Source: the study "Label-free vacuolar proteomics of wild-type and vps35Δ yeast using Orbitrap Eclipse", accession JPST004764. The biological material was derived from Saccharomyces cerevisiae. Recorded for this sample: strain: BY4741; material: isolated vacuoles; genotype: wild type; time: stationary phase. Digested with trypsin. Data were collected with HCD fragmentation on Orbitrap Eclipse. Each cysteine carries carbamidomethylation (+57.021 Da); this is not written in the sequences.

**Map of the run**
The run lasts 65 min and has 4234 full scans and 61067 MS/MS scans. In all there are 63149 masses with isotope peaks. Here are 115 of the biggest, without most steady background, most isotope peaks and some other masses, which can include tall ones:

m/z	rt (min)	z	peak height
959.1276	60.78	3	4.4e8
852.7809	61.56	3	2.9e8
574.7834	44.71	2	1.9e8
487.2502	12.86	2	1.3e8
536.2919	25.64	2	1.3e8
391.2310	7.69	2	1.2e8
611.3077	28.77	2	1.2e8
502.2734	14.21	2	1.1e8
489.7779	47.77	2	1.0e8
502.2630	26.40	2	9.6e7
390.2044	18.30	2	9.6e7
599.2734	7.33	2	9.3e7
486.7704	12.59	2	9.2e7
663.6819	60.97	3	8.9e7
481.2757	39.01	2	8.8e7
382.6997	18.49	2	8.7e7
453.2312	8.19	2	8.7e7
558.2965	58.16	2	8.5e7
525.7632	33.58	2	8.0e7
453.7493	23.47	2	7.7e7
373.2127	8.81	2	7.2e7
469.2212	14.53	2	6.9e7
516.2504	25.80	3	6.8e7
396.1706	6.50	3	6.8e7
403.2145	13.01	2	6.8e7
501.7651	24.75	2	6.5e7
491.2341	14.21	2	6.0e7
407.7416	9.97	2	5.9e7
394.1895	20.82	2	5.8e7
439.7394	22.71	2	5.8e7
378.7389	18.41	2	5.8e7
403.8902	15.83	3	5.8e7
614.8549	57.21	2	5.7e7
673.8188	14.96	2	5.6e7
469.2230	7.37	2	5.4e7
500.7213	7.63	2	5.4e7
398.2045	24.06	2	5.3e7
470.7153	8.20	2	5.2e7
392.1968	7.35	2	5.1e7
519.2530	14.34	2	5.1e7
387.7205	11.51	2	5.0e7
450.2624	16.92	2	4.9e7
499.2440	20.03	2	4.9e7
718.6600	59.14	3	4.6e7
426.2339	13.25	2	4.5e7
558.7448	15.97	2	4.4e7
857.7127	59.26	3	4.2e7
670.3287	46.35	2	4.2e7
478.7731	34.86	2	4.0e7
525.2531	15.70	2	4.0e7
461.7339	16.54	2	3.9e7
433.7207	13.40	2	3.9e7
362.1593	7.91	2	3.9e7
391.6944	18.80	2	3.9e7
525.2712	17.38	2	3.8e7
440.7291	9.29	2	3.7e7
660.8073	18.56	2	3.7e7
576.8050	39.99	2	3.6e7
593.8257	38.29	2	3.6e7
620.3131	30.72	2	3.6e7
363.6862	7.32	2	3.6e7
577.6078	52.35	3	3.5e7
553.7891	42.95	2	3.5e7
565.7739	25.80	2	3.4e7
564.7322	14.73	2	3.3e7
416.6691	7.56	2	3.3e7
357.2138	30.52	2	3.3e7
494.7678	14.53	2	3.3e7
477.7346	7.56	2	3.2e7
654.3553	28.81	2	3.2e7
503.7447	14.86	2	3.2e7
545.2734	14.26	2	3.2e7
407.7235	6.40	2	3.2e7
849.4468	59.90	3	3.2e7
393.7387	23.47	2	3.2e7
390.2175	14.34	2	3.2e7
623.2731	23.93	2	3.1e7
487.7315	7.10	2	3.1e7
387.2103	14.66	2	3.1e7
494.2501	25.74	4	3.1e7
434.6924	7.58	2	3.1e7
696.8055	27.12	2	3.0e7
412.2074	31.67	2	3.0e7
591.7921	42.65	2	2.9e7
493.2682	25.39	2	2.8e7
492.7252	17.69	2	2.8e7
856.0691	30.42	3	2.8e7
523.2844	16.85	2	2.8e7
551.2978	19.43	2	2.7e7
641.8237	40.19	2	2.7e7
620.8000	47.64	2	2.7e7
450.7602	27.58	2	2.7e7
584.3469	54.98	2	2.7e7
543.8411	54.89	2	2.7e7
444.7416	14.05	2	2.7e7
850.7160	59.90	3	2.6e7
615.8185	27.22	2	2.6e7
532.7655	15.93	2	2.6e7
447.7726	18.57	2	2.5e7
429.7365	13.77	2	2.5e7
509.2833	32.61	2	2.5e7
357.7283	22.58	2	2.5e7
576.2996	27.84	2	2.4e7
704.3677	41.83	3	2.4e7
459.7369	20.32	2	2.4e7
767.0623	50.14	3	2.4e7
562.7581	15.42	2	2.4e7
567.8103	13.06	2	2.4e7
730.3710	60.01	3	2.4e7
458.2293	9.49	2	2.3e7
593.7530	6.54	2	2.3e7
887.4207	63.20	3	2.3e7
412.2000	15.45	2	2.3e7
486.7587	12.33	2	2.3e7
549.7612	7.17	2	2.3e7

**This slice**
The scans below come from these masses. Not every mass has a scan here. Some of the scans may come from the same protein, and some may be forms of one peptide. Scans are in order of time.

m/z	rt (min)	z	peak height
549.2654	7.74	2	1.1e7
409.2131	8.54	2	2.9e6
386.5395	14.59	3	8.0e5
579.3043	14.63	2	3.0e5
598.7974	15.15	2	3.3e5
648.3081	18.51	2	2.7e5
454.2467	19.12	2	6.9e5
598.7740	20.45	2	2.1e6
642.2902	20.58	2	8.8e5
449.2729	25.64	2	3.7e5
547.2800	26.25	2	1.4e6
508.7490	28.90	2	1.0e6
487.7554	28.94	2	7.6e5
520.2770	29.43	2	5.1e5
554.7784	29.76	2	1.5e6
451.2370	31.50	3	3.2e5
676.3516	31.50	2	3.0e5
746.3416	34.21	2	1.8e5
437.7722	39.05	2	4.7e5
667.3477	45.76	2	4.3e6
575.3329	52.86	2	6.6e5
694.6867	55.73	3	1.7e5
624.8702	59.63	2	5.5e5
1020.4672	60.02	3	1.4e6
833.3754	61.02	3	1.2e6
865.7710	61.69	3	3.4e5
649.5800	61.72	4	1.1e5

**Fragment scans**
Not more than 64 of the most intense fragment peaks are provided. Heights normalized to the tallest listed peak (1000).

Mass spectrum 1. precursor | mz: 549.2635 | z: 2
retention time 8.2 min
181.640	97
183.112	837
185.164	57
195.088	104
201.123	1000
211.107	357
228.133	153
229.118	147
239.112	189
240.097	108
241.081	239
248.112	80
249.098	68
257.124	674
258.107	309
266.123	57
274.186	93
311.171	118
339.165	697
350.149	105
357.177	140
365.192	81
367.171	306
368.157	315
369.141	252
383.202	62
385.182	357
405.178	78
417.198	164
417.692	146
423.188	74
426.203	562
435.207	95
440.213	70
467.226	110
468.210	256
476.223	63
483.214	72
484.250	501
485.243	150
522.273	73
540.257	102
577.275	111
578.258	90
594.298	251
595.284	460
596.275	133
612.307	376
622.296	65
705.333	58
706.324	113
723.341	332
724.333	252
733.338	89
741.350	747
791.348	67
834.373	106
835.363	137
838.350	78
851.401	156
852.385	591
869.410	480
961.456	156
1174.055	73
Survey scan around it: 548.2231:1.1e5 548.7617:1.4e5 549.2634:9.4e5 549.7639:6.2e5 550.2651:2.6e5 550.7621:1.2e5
Putative peptide: EVQEQVQHT - 0.99
Protein: Vacuolar transporter chaperone complex subunit 4 (VTC4, P47075)
Fragment assignments:
m/z 257.124: y2
m/z 385.182: y3
m/z 484.250: y4
m/z 612.307: y5
m/z 741.350: y6
m/z 869.410: y7
m/z 435.207: y7²⁺
m/z 229.118: b2
m/z 357.177: b3
m/z 239.112: y2-H2O
m/z 367.171: y3-H2O
m/z 368.157: y3-NH3
m/z 467.226: y4-NH3
m/z 594.298: y5-H2O
m/z 595.284: y5-NH3
m/z 723.341: y6-H2O
m/z 851.401: y7-H2O
m/z 852.385: y7-NH3
m/z 426.203: y7-H2O²⁺
m/z 211.107: b2-H2O
m/z 339.165: b3-H2O
m/z 468.210: b4-H2O
m/z 201.123: a2
m/z 540.257: p-H2O²⁺
m/z 228.133: int VQ
m/z 240.097: int QE-H2O
m/z 258.107: int QE
m/z 266.123: int QH
m/z 365.192: int VQH

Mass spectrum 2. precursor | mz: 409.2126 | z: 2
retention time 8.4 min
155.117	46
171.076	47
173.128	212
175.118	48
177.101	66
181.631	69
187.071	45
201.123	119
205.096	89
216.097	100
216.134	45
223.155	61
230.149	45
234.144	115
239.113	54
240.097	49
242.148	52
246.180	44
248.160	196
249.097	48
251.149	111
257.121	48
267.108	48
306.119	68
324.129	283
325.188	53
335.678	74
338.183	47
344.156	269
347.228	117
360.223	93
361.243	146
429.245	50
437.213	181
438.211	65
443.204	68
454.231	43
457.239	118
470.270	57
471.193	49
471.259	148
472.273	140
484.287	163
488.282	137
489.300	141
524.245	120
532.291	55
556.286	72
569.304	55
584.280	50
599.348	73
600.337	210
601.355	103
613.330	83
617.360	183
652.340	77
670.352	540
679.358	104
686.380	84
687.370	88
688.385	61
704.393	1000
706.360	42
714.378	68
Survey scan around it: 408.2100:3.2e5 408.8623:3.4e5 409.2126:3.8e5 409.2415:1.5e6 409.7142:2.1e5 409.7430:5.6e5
Putative peptide: FGEHLSK - 0.98
Protein: Vacuolar transporter chaperone complex subunit 4 (VTC4, P47075)
Fragment assignments:
m/z 234.144: y2
m/z 347.228: y3
m/z 484.287: y4
m/z 613.330: y5
m/z 670.352: y6
m/z 335.678: y6²⁺
m/z 205.096: b2
m/z 471.193: b4
m/z 584.280: b5
m/z 216.134: y2-H2O
m/z 652.340: y6-H2O
m/z 177.101: a2
m/z 443.204: a4
m/z 556.286: a5
m/z 306.119: int GEH-H2O
m/z 324.129: int GEH
m/z 338.183: int HLS
m/z 437.213: int GEHL

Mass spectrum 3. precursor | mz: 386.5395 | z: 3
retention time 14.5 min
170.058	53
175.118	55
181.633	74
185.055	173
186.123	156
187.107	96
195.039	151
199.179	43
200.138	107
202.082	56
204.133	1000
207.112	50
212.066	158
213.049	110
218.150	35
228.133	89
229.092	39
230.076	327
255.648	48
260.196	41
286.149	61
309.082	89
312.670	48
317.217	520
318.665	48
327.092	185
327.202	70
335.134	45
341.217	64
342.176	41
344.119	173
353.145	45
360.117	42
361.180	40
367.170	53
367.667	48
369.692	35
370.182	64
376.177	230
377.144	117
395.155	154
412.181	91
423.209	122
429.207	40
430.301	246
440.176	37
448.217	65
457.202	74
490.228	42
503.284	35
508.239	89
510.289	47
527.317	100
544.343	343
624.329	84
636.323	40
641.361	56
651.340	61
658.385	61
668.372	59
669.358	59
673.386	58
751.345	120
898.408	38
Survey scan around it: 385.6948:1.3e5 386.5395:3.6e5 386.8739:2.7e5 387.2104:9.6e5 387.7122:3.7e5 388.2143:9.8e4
Putative peptide: ERHVNDFLK - 0.90
Protein: Vacuolar transporter chaperone complex subunit 4 (VTC4, P47075)
Fragment assignments:
m/z 260.196: y2
m/z 204.133: y3²⁺
m/z 286.149: b2
m/z 423.209: b3
m/z 636.323: b5
m/z 318.665: b5²⁺
m/z 751.345: b6
m/z 376.177: b6²⁺
m/z 898.408: b7
m/z 367.170: b6-H2O²⁺
m/z 367.667: b6-NH3²⁺
m/z 377.144: int NDF
m/z 490.228: int NDFL
Probable co-eluting peptide: DNNLLGK (2+), giving b2 230.076, y3 317.217, b3 344.119, y4 430.301, b4 457.202, y5 544.343, y6 658.385

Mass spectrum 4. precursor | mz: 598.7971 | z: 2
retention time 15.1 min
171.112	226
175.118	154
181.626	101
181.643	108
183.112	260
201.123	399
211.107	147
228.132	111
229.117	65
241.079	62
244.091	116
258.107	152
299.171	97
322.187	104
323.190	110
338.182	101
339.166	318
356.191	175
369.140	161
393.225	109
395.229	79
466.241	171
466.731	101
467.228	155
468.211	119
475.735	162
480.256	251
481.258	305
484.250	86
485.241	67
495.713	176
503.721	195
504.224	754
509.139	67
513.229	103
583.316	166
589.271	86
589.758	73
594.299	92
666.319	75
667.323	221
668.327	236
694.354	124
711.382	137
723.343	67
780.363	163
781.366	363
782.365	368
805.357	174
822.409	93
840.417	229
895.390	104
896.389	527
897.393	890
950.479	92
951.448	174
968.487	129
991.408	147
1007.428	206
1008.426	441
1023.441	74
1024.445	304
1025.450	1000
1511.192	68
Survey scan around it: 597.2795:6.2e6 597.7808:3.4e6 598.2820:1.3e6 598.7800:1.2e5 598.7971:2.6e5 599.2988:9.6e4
Against scan 1, the neutral mass is about 99.07 Da heavier. Shared peaks include that scan's b2. Shifted by that mass: that scan's y2 to 356.191 (y3 here), y3 to 484.250 (y4 here), y4 to 583.316 (y5 here), y5 to 711.382 (y6 here), y6 to 840.417 (y7 here).
Putative peptide: EVQEQVQHTV - 0.99
Protein: Vacuolar transporter chaperone complex subunit 4 (VTC4, P47075)
Fragment assignments:
m/z 356.191: y3
m/z 484.250: y4
m/z 583.316: y5
m/z 711.382: y6
m/z 840.417: y7
m/z 229.117: b2
m/z 338.182: y3-H2O
m/z 466.241: y4-H2O
m/z 467.228: y4-NH3
m/z 694.354: y6-NH3
m/z 822.409: y7-H2O
m/z 951.448: y8-NH3
m/z 475.735: y8-H2O²⁺
m/z 211.107: b2-H2O
m/z 339.166: b3-H2O
m/z 468.211: b4-H2O
m/z 201.123: a2

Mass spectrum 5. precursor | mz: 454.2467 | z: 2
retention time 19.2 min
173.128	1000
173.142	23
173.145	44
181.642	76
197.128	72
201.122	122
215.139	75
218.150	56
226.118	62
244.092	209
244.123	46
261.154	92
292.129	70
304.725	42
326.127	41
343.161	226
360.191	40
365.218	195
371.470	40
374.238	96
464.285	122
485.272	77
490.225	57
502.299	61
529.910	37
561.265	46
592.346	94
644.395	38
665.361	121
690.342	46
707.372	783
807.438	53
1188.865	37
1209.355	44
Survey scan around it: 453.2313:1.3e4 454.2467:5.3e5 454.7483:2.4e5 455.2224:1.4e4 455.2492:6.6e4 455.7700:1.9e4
Putative peptide: TVDQVFAK - 0.99
Protein: Vacuolar transporter chaperone complex subunit 4 (VTC4, P47075)
Fragment assignments:
m/z 218.150: y2
m/z 365.218: y3
m/z 464.285: y4
m/z 592.346: y5
m/z 707.372: y6
m/z 201.122: b2
m/z 690.342: b6
m/z 173.128: a2
m/z 244.092: int DQ
m/z 343.161: int VDQ
m/z 490.225: int DQVF

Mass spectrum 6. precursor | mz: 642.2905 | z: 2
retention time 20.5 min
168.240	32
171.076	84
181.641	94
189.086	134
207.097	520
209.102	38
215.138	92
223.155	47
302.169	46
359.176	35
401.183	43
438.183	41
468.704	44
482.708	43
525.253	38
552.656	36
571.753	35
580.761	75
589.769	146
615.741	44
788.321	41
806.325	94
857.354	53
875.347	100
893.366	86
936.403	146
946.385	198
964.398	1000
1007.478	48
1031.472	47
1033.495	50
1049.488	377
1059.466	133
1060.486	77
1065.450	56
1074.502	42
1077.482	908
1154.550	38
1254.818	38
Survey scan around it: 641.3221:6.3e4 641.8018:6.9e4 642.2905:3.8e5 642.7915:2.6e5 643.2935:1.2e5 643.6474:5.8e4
Putative peptide: EFEREDSAITS - 0.99
Protein: Vacuolar transporter chaperone complex subunit 4 (VTC4, P47075)
Fragment assignments:
m/z 207.097: y2
m/z 1007.478: y9
m/z 1154.550: y10
m/z 806.325: b6
m/z 893.366: b7
m/z 964.398: b8
m/z 482.708: b8²⁺
m/z 1077.482: b9
m/z 589.769: b10²⁺
m/z 189.086: y2-H2O
m/z 302.169: y3-H2O
m/z 788.321: b6-H2O
m/z 875.347: b7-H2O
m/z 438.183: b7-H2O²⁺
m/z 946.385: b8-H2O
m/z 1059.466: b9-H2O
m/z 580.761: b10-H2O²⁺
m/z 936.403: a8
m/z 1049.488: a9
m/z 215.138: int IT

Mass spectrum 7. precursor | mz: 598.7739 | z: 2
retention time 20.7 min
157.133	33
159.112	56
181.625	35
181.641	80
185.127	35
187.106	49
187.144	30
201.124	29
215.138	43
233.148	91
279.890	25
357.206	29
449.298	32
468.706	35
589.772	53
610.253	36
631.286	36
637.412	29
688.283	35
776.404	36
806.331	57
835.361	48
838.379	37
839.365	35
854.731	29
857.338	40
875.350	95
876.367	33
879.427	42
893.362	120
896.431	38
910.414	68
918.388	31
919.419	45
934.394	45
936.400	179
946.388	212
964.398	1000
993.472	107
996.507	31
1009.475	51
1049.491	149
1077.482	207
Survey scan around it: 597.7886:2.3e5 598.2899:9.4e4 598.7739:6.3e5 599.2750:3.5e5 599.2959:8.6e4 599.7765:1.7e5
Relative to scan 6, this peptide measures about 87.03 Da lighter. The peaks in common include scan 6's b6, b7, b8 and b9.
Putative peptide: EFEREDSAIT - 0.80 or anything else - 0.20
Protein: Vacuolar transporter chaperone complex subunit 4 (VTC4, P47075), if the peptide is right
Fragment assignments:
m/z 233.148: y2
m/z 806.331: b6
m/z 893.362: b7
m/z 964.398: b8
m/z 1077.482: b9
m/z 215.138: y2-H2O
m/z 1049.491: y9-H2O
m/z 875.350: b7-H2O
m/z 946.388: b8-H2O
m/z 936.400: a8
m/z 589.772: p-H2O²⁺
m/z 157.133: int AI-CO
m/z 185.127: int AI

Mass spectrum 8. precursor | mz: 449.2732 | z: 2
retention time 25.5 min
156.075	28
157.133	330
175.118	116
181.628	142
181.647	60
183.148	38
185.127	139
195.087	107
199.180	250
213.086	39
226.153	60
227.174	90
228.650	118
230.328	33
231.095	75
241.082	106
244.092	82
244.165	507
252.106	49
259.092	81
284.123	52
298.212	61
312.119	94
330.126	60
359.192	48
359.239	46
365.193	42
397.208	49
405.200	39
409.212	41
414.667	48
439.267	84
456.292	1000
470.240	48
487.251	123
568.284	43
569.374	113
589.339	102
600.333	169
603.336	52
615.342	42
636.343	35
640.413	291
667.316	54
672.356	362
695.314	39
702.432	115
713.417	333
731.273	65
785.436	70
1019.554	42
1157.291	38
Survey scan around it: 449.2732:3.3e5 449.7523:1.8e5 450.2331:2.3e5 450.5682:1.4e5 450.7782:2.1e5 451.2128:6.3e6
Putative peptide: ALLIQDPK - 0.99
Protein: A-factor-processing enzyme (STE23, Q06010)
Fragment assignments:
m/z 244.165: y2
m/z 359.192: y3
m/z 487.251: y4
m/z 600.333: y5
m/z 713.417: y6
m/z 185.127: b2
m/z 298.212: b3
m/z 226.153: y2-H2O
m/z 157.133: a2

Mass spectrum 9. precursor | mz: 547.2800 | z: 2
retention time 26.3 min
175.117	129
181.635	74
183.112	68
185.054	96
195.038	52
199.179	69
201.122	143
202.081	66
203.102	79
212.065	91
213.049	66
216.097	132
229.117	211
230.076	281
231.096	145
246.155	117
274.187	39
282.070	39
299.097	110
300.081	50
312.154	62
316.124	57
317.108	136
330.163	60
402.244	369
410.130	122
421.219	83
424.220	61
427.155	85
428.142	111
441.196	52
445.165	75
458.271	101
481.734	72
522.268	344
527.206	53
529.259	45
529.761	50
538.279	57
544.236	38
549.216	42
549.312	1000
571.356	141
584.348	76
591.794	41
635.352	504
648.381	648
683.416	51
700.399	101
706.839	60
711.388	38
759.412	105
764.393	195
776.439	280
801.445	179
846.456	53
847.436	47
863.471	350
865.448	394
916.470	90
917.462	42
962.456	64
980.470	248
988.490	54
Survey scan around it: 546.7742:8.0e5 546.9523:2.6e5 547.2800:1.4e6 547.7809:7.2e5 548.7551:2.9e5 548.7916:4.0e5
Putative peptide: LDTELTM(+15.99)VR - 0.99
Protein: Vacuolar transporter chaperone complex subunit 4 (VTC4, P47075)
Fragment assignments:
m/z 175.117: y1
m/z 274.187: y2
m/z 421.219: y3
m/z 522.268: y4
m/z 635.352: y5
m/z 764.393: y6
m/z 865.448: y7
m/z 980.470: y8
m/z 229.117: b2
m/z 330.163: b3
m/z 458.271: y4-CH4SO
m/z 571.356: y5-CH4SO
m/z 700.399: y6-CH4SO
m/z 801.445: y7-CH4SO
m/z 847.436: y7-H2O
m/z 424.220: y7-H2O²⁺
m/z 916.470: y8-CH4SO
m/z 962.456: y8-H2O
m/z 481.734: y8-H2O²⁺
m/z 312.154: b3-H2O
m/z 441.196: b4-H2O
m/z 201.122: a2
m/z 538.279: p-H2O²⁺

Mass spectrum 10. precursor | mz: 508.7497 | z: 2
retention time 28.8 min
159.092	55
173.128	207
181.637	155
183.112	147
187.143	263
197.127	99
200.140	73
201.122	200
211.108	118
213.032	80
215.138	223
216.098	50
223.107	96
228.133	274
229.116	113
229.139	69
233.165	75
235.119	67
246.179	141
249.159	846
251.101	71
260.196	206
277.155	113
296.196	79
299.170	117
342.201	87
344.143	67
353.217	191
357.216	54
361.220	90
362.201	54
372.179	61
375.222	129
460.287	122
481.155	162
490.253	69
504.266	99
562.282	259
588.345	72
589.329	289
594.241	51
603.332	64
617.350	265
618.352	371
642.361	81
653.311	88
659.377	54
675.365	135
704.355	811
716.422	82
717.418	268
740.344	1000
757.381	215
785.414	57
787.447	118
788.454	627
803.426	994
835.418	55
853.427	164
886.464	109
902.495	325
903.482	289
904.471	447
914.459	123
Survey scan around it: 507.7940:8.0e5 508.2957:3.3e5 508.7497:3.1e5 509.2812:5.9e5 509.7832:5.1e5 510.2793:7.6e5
Putative peptide: YISYDDLK - 0.99
Protein: Vacuolar transporter chaperone complex subunit 4 (VTC4, P47075)
Fragment assignments:
m/z 260.196: y2
m/z 375.222: y3
m/z 490.253: y4
m/z 653.311: y5
m/z 740.344: y6
m/z 853.427: y7
m/z 277.155: b2
m/z 357.216: y3-H2O
m/z 835.418: y7-H2O
m/z 249.159: a2
m/z 344.143: int DDL
m/z 481.155: int SYDD

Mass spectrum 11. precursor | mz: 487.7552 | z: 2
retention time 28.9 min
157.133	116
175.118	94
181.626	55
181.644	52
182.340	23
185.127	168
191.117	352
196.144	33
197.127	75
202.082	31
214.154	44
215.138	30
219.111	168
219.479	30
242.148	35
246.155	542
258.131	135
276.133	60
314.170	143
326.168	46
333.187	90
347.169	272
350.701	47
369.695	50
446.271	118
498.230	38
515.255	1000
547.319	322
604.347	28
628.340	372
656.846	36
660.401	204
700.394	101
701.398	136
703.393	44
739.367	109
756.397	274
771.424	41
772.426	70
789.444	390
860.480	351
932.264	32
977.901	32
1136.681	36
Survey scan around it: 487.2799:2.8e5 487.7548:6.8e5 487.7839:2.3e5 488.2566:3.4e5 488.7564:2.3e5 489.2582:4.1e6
Putative peptide: AFQLPGDAR - 0.99
Protein: Vacuolar transporter chaperone complex subunit 4 (VTC4, P47075)
Fragment assignments:
m/z 175.118: y1
m/z 246.155: y2
m/z 515.255: y5
m/z 258.131: y5²⁺
m/z 628.340: y6
m/z 756.397: y7
m/z 219.111: b2
m/z 347.169: b3
m/z 498.230: y5-NH3
m/z 739.367: y7-NH3
m/z 369.695: y7-H2O²⁺
m/z 191.117: a2
m/z 214.154: int QL-CO
m/z 242.148: int QL
m/z 276.133: int FQ

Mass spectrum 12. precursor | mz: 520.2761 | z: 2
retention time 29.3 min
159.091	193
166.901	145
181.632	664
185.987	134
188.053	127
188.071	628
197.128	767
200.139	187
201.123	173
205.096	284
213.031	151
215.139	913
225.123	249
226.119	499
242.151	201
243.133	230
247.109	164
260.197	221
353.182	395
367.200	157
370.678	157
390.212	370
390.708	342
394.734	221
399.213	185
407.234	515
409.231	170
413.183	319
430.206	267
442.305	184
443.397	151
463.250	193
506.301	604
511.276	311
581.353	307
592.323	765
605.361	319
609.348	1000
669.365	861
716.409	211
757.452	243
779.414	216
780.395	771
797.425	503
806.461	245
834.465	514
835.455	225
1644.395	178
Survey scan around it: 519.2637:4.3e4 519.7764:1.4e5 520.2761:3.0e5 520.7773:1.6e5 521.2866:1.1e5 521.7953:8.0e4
Putative peptide: EIQYVM(+15.99)LK - 0.99
Protein: Vacuolar transporter chaperone complex subunit 4 (VTC4, P47075)
Fragment assignments:
m/z 260.197: y2
m/z 407.234: y3
m/z 506.301: y4
m/z 669.365: y5
m/z 797.425: y6
m/z 399.213: y6²⁺
m/z 243.133: b2
m/z 390.212: y3-NH3
m/z 442.305: y4-CH4SO
m/z 780.395: y6-NH3
m/z 390.708: y6-NH3²⁺
m/z 225.123: b2-H2O
m/z 353.182: b3-H2O
m/z 215.139: a2
m/z 511.276: p-H2O²⁺

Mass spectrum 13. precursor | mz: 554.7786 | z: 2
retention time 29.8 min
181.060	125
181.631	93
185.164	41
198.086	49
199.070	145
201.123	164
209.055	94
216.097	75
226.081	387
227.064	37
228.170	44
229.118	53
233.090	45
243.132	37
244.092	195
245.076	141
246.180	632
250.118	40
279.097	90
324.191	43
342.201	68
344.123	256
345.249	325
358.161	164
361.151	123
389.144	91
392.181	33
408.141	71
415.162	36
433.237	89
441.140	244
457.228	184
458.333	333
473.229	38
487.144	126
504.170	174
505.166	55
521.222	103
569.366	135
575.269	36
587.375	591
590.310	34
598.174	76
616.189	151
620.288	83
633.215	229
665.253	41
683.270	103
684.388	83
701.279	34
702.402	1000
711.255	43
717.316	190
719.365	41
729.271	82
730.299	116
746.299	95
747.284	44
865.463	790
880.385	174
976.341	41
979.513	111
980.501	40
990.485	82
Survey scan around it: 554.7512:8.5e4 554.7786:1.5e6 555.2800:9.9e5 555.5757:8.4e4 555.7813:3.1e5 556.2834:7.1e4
Putative peptide: ENYDELVVK - 0.99
Protein: Vacuolar transporter chaperone complex subunit 4 (VTC4, P47075)
Fragment assignments:
m/z 246.180: y2
m/z 345.249: y3
m/z 458.333: y4
m/z 587.375: y5
m/z 702.402: y6
m/z 865.463: y7
m/z 433.237: y7²⁺
m/z 979.513: y8
m/z 244.092: b2
m/z 228.170: y2-H2O
m/z 569.366: y5-H2O
m/z 684.388: y6-H2O
m/z 226.081: b2-H2O
m/z 227.064: b2-NH3
m/z 389.144: b3-H2O
m/z 504.170: b4-H2O
m/z 633.215: b5-H2O
m/z 746.299: b6-H2O
m/z 747.284: b6-NH3
m/z 216.097: a2
m/z 243.132: int EL
m/z 245.076: int DE
m/z 279.097: int YD
m/z 324.191: int ELV-H2O
m/z 342.201: int ELV
m/z 358.161: int DEL
m/z 408.141: int YDE
m/z 457.228: int DELV
m/z 521.222: int YDEL

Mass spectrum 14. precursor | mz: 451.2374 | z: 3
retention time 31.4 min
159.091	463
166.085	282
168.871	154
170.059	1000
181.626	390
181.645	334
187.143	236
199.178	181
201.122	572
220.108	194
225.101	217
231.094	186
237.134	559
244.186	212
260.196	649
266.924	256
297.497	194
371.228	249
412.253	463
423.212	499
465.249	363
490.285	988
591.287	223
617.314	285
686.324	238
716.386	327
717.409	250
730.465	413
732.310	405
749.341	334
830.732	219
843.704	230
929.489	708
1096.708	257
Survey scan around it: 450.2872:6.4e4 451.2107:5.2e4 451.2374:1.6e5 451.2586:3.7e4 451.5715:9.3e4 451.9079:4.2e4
Putative peptide: WVHPDNITELK - 0.99
Protein: Vacuolar transporter chaperone complex subunit 4 (VTC4, P47075)
Fragment assignments:
m/z 260.196: y2
m/z 490.285: y4
m/z 717.409: y6
m/z 929.489: y8
m/z 465.249: y8²⁺
m/z 423.212: b3
m/z 371.228: y3-H2O
m/z 237.134: y4-NH3²⁺
m/z 732.310: b6-NH3
m/z 231.094: int TE
m/z 159.091: imm. W

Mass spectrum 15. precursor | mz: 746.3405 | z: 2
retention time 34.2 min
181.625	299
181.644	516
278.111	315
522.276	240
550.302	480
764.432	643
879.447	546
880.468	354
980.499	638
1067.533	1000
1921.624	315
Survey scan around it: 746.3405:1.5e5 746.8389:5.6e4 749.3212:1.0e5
Putative peptide: YGGM(+15.99)STDTIFVER - 0.99
Protein: Vacuolar transporter chaperone complex subunit 4 (VTC4, P47075)
Fragment assignments:
m/z 550.302: y4
m/z 764.432: y6
m/z 879.447: y7
m/z 980.499: y8
m/z 1067.533: y9
m/z 278.111: b3

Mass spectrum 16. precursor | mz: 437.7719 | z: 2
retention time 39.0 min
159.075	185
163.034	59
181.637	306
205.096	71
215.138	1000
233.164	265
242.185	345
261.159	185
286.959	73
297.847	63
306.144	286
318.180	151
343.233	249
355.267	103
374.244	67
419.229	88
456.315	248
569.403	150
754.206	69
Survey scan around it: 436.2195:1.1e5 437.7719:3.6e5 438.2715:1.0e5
Putative peptide: TGFILKPV - 0.99
Protein: Vacuolar transporter chaperone complex subunit 4 (VTC4, P47075)
Fragment assignments:
m/z 215.138: y2
m/z 343.233: y3
m/z 456.315: y4
m/z 569.403: y5
m/z 159.075: b2
m/z 306.144: b3
m/z 419.229: b4
m/z 205.096: int GF
m/z 233.164: int FI-CO
m/z 242.185: int LK
m/z 261.159: int FI
m/z 318.180: int GFI
m/z 355.267: int ILK
m/z 374.244: int FIL

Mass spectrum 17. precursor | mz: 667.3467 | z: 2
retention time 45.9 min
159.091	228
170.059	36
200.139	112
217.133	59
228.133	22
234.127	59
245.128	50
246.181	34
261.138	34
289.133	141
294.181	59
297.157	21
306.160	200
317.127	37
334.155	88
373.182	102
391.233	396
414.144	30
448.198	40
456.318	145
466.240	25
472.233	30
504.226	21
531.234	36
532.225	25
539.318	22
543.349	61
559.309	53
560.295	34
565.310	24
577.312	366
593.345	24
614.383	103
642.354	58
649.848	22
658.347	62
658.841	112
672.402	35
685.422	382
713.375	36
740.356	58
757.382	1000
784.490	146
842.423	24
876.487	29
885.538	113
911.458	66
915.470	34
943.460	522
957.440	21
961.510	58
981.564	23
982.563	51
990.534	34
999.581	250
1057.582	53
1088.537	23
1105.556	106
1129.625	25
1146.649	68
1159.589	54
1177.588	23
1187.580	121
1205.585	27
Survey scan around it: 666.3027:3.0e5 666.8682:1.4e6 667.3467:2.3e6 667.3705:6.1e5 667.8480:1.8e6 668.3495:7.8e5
Putative peptide: RTDIGVDWPFK - 0.99
Protein: Vacuolar transporter chaperone complex subunit 4 (VTC4, P47075)
Fragment assignments:
m/z 294.181: y2
m/z 391.233: y3
m/z 577.312: y4
m/z 961.510: y8
m/z 1177.588: y10
m/z 373.182: b3
m/z 642.354: b6
m/z 757.382: b7
m/z 943.460: b8
m/z 472.233: b8²⁺
m/z 1187.580: b10
m/z 740.356: b7-NH3
m/z 915.470: a8
m/z 1159.589: a10
m/z 658.347: p-H2O²⁺
m/z 217.133: int PF-CO
m/z 245.128: int PF
m/z 159.091: imm. W

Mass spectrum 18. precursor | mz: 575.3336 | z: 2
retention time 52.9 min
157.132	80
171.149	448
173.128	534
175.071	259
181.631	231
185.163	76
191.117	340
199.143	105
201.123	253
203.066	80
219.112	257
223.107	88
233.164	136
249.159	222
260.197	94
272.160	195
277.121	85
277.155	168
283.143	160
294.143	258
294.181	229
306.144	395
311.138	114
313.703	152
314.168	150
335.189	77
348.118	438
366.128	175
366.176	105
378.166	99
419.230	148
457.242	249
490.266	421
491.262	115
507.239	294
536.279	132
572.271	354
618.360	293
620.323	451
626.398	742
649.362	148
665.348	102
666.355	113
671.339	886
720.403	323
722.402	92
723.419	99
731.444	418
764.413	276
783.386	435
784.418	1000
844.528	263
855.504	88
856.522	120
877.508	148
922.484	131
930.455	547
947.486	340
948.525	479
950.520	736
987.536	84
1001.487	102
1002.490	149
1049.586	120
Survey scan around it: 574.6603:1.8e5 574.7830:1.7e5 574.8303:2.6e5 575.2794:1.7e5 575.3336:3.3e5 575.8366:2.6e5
Compared with scan 16, the neutral mass is about 275.12 Da heavier. Recurring here: scan 16's b3 and b4. Shifted by that mass: that scan's y2 to 490.266 (y4 here), y3 to 618.360 (y5 here), y4 to 731.444 (y6 here), y5 to 844.528 (y7 here).
Putative peptide: TGFILKPVFQ - 0.65 or anything else - 0.35
Protein: Vacuolar transporter chaperone complex subunit 4 (VTC4, P47075), if the peptide is right
Fragment assignments:
m/z 294.143: y2
m/z 490.266: y4
m/z 618.360: y5
m/z 731.444: y6
m/z 844.528: y7
m/z 306.144: b3
m/z 419.230: b4
m/z 856.522: b8
m/z 277.121: y2-NH3

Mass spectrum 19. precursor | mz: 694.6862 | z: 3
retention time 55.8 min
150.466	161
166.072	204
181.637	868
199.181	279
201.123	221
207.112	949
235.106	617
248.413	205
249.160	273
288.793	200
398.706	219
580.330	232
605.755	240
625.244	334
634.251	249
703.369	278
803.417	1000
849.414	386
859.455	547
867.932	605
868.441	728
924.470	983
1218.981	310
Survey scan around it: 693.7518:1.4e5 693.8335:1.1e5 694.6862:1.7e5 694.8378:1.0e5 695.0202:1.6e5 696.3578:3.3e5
Putative peptide: SFLESVIRDSVTYTEHAK - 0.60 or anything else - 0.40
Protein: Histone H4 (HHF1, P02309), if the peptide is right
Fragment assignments:
m/z 849.414: y7
m/z 803.417: y14²⁺
m/z 867.932: y15²⁺
m/z 924.470: y16²⁺
m/z 235.106: b2
m/z 201.123: y2-NH3
m/z 207.112: a2
m/z 868.441: y15²⁺+i

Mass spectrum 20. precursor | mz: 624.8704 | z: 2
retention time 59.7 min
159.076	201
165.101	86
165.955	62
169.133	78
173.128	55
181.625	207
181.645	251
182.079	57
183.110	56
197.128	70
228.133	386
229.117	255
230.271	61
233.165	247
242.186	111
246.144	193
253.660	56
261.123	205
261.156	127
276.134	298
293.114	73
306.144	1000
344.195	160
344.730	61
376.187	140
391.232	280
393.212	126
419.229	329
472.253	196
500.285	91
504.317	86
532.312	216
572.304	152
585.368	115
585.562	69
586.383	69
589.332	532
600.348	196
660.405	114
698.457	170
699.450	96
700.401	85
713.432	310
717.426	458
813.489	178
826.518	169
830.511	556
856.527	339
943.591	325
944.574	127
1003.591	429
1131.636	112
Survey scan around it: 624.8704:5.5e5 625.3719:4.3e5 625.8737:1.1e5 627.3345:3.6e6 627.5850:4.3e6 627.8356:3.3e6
Against scan 16, this peptide measures about 374.20 Da heavier. Recurring here: scan 16's b2, b3 and b4. Shifted by that mass: scan 16's y2 to 589.332 (y5 here), y3 to 717.426 (y6 here), y4 to 830.511 (y7 here), y5 to 943.591 (y8 here).
Putative peptide: TGFILKPVFQV - 0.99
Protein: Vacuolar transporter chaperone complex subunit 4 (VTC4, P47075)
Fragment assignments:
m/z 246.144: y2
m/z 393.212: y3
m/z 589.332: y5
m/z 717.426: y6
m/z 830.511: y7
m/z 943.591: y8
m/z 159.076: b2
m/z 306.144: b3
m/z 419.229: b4
m/z 532.312: b5
m/z 660.405: b6
m/z 856.527: b8
m/z 1003.591: b9
m/z 228.133: y2-H2O
m/z 229.117: y2-NH3
m/z 376.187: y3-NH3
m/z 572.304: y5-NH3
m/z 700.401: y6-NH3
m/z 813.489: y7-NH3
m/z 391.232: a4
m/z 504.317: a5
m/z 169.133: int PV-CO
m/z 197.128: int PV
m/z 233.165: int FI-CO
m/z 242.186: int LK
m/z 261.156: int FI
m/z 276.134: int FQ
m/z 344.195: int PVF
m/z 472.253: int PVFQ

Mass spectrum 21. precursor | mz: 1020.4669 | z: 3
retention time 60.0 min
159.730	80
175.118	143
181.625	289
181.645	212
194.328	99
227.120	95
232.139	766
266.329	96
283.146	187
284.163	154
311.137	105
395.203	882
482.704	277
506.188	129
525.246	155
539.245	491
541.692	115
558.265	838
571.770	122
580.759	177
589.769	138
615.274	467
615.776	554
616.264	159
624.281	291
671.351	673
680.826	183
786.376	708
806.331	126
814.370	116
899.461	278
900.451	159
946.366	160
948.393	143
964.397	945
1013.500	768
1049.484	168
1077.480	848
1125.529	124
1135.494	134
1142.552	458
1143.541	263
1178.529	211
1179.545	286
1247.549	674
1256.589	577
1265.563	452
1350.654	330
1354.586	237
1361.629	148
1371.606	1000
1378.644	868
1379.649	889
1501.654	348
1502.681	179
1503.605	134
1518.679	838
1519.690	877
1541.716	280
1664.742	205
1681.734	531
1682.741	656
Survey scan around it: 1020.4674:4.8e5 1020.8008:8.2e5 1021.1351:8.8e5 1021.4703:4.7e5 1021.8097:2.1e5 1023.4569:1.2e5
Relative to scan 6, the neutral mass is about 1775.81 Da heavier. The peaks in common include scan 6's b6, b8, b8²⁺, b9 and b10²⁺.
Putative peptide: EFEREDSAITSIYFDNENLDLYYGR - 0.99
Protein: Vacuolar transporter chaperone complex subunit 4 (VTC4, P47075)
Fragment assignments:
m/z 175.118: y1
m/z 232.139: y2
m/z 395.203: y3
m/z 558.265: y4
m/z 671.351: y5
m/z 786.376: y6
m/z 899.461: y7
m/z 1013.500: y8
m/z 1142.552: y9
m/z 571.770: y9²⁺
m/z 1256.589: y10
m/z 1371.606: y11
m/z 1518.679: y12
m/z 1681.734: y13
m/z 806.331: b6
m/z 964.397: b8
m/z 482.704: b8²⁺
m/z 1077.480: b9
m/z 539.245: b9²⁺
m/z 1178.529: b10
m/z 589.769: b10²⁺
m/z 1265.563: b11
m/z 1378.644: b12
m/z 1541.716: b13
m/z 1125.529: y9-NH3
m/z 1354.586: y11-NH3
m/z 1501.654: y12-NH3
m/z 580.759: b10-H2O²⁺
m/z 1247.549: b11-H2O
m/z 624.281: b11-H2O²⁺
m/z 1361.629: b12-NH3
m/z 680.826: b12-H2O²⁺
m/z 1049.484: a9
m/z 1350.654: a12
m/z 311.137: int YF
m/z 506.188: int FDNE
m/z 1379.649: b12+i
m/z 1519.690: y12+i
m/z 1682.741: y13+i

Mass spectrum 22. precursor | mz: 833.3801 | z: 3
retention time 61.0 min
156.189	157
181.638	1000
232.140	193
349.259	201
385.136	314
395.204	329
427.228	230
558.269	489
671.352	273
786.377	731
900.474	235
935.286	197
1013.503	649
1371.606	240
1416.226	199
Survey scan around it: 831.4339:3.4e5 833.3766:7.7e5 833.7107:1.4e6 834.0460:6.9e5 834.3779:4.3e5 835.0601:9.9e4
Relative to scan 21, the neutral mass is about 561.26 Da lighter. Shared peaks include that scan's y2, y3, y4, y5, y6, y8 and y11.
Putative peptide: EDSAITSIYFDNENLDLYYGR - 0.90
Protein: Vacuolar transporter chaperone complex subunit 4 (VTC4, P47075)
Fragment assignments:
m/z 232.140: y2
m/z 395.204: y3
m/z 558.269: y4
m/z 671.352: y5
m/z 786.377: y6
m/z 1013.503: y8
m/z 1371.606: y11
m/z 385.136: b4-H2O

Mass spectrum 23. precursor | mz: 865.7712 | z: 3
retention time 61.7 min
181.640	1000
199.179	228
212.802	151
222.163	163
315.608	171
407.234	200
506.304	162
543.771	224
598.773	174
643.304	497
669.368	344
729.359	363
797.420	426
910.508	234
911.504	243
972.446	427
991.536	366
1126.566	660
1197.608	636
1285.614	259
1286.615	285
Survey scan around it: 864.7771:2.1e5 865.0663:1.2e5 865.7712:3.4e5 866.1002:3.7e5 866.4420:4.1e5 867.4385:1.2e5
Against scan 12, the neutral mass is about 1555.75 Da heavier. The peaks in common include that scan's y3, y4, y5 and y6.
Putative peptide: KPM(+15.99)NEIENLEALASEIQYVM(+15.99)LK - 0.90
Protein: Vacuolar transporter chaperone complex subunit 4 (VTC4, P47075)
Fragment assignments:
m/z 407.234: y3
m/z 506.304: y4
m/z 669.368: y5
m/z 797.420: y6
m/z 910.508: y7
m/z 1126.566: y9
m/z 1197.608: y10
m/z 729.359: b6
m/z 972.446: b8
m/z 1285.614: b11
m/z 643.304: b11²⁺
m/z 598.773: b10-H2O²⁺
m/z 911.504: y7+i
m/z 1286.615: b11+i

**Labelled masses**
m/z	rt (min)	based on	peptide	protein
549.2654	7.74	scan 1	EVQEQVQHT	VTC4
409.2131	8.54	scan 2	FGEHLSK	VTC4
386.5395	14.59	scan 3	ERHVNDFLK	VTC4
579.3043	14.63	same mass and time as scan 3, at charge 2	ERHVNDFLK	VTC4
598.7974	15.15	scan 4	EVQEQVQHTV	VTC4
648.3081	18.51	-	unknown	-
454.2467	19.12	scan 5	TVDQVFAK	VTC4
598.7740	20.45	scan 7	EFEREDSAIT (uncertain)	VTC4, if the peptide is right
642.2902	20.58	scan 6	EFEREDSAITS	VTC4
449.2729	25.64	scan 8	ALLIQDPK	STE23
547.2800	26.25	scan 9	LDTELTM(+15.99)VR	VTC4
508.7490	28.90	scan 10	YISYDDLK	VTC4
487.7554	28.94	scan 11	AFQLPGDAR	VTC4
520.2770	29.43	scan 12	EIQYVM(+15.99)LK	VTC4
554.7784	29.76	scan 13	ENYDELVVK	VTC4
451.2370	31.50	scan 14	WVHPDNITELK	VTC4
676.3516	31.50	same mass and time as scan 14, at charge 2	WVHPDNITELK	VTC4
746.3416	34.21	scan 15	YGGM(+15.99)STDTIFVER	VTC4
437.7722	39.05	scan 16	TGFILKPV	VTC4
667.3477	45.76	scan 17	RTDIGVDWPFK	VTC4
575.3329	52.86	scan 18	TGFILKPVFQ (uncertain)	VTC4, if the peptide is right
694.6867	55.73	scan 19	SFLESVIRDSVTYTEHAK (uncertain)	HHF1, if the peptide is right
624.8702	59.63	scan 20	TGFILKPVFQV	VTC4
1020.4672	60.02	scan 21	EFEREDSAITSIYFDNENLDLYYGR	VTC4
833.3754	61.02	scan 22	EDSAITSIYFDNENLDLYYGR	VTC4
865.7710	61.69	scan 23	KPM(+15.99)NEIENLEALASEIQYVM(+15.99)LK	VTC4
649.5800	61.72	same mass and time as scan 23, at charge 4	KPM(+15.99)NEIENLEALASEIQYVM(+15.99)LK	VTC4

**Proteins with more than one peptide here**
- Scans 1, 2, 3, 4, 5, 6, 9, 10, 11, 12, 13, 14, 15, 16, 17, 20, 21, 22 and 23: 19 peptides of Vacuolar transporter chaperone complex subunit 4 (VTC4, P47075). These scans cover residues 3-9, 19-26, 76-85, 138-148, 158-166, 202-212, 229-253, 268-280, 301-309, 313-320, 327-348, 363-371, 376-384 and 400-410 of its 721 residues. Scans 7 and 18 may belong here too.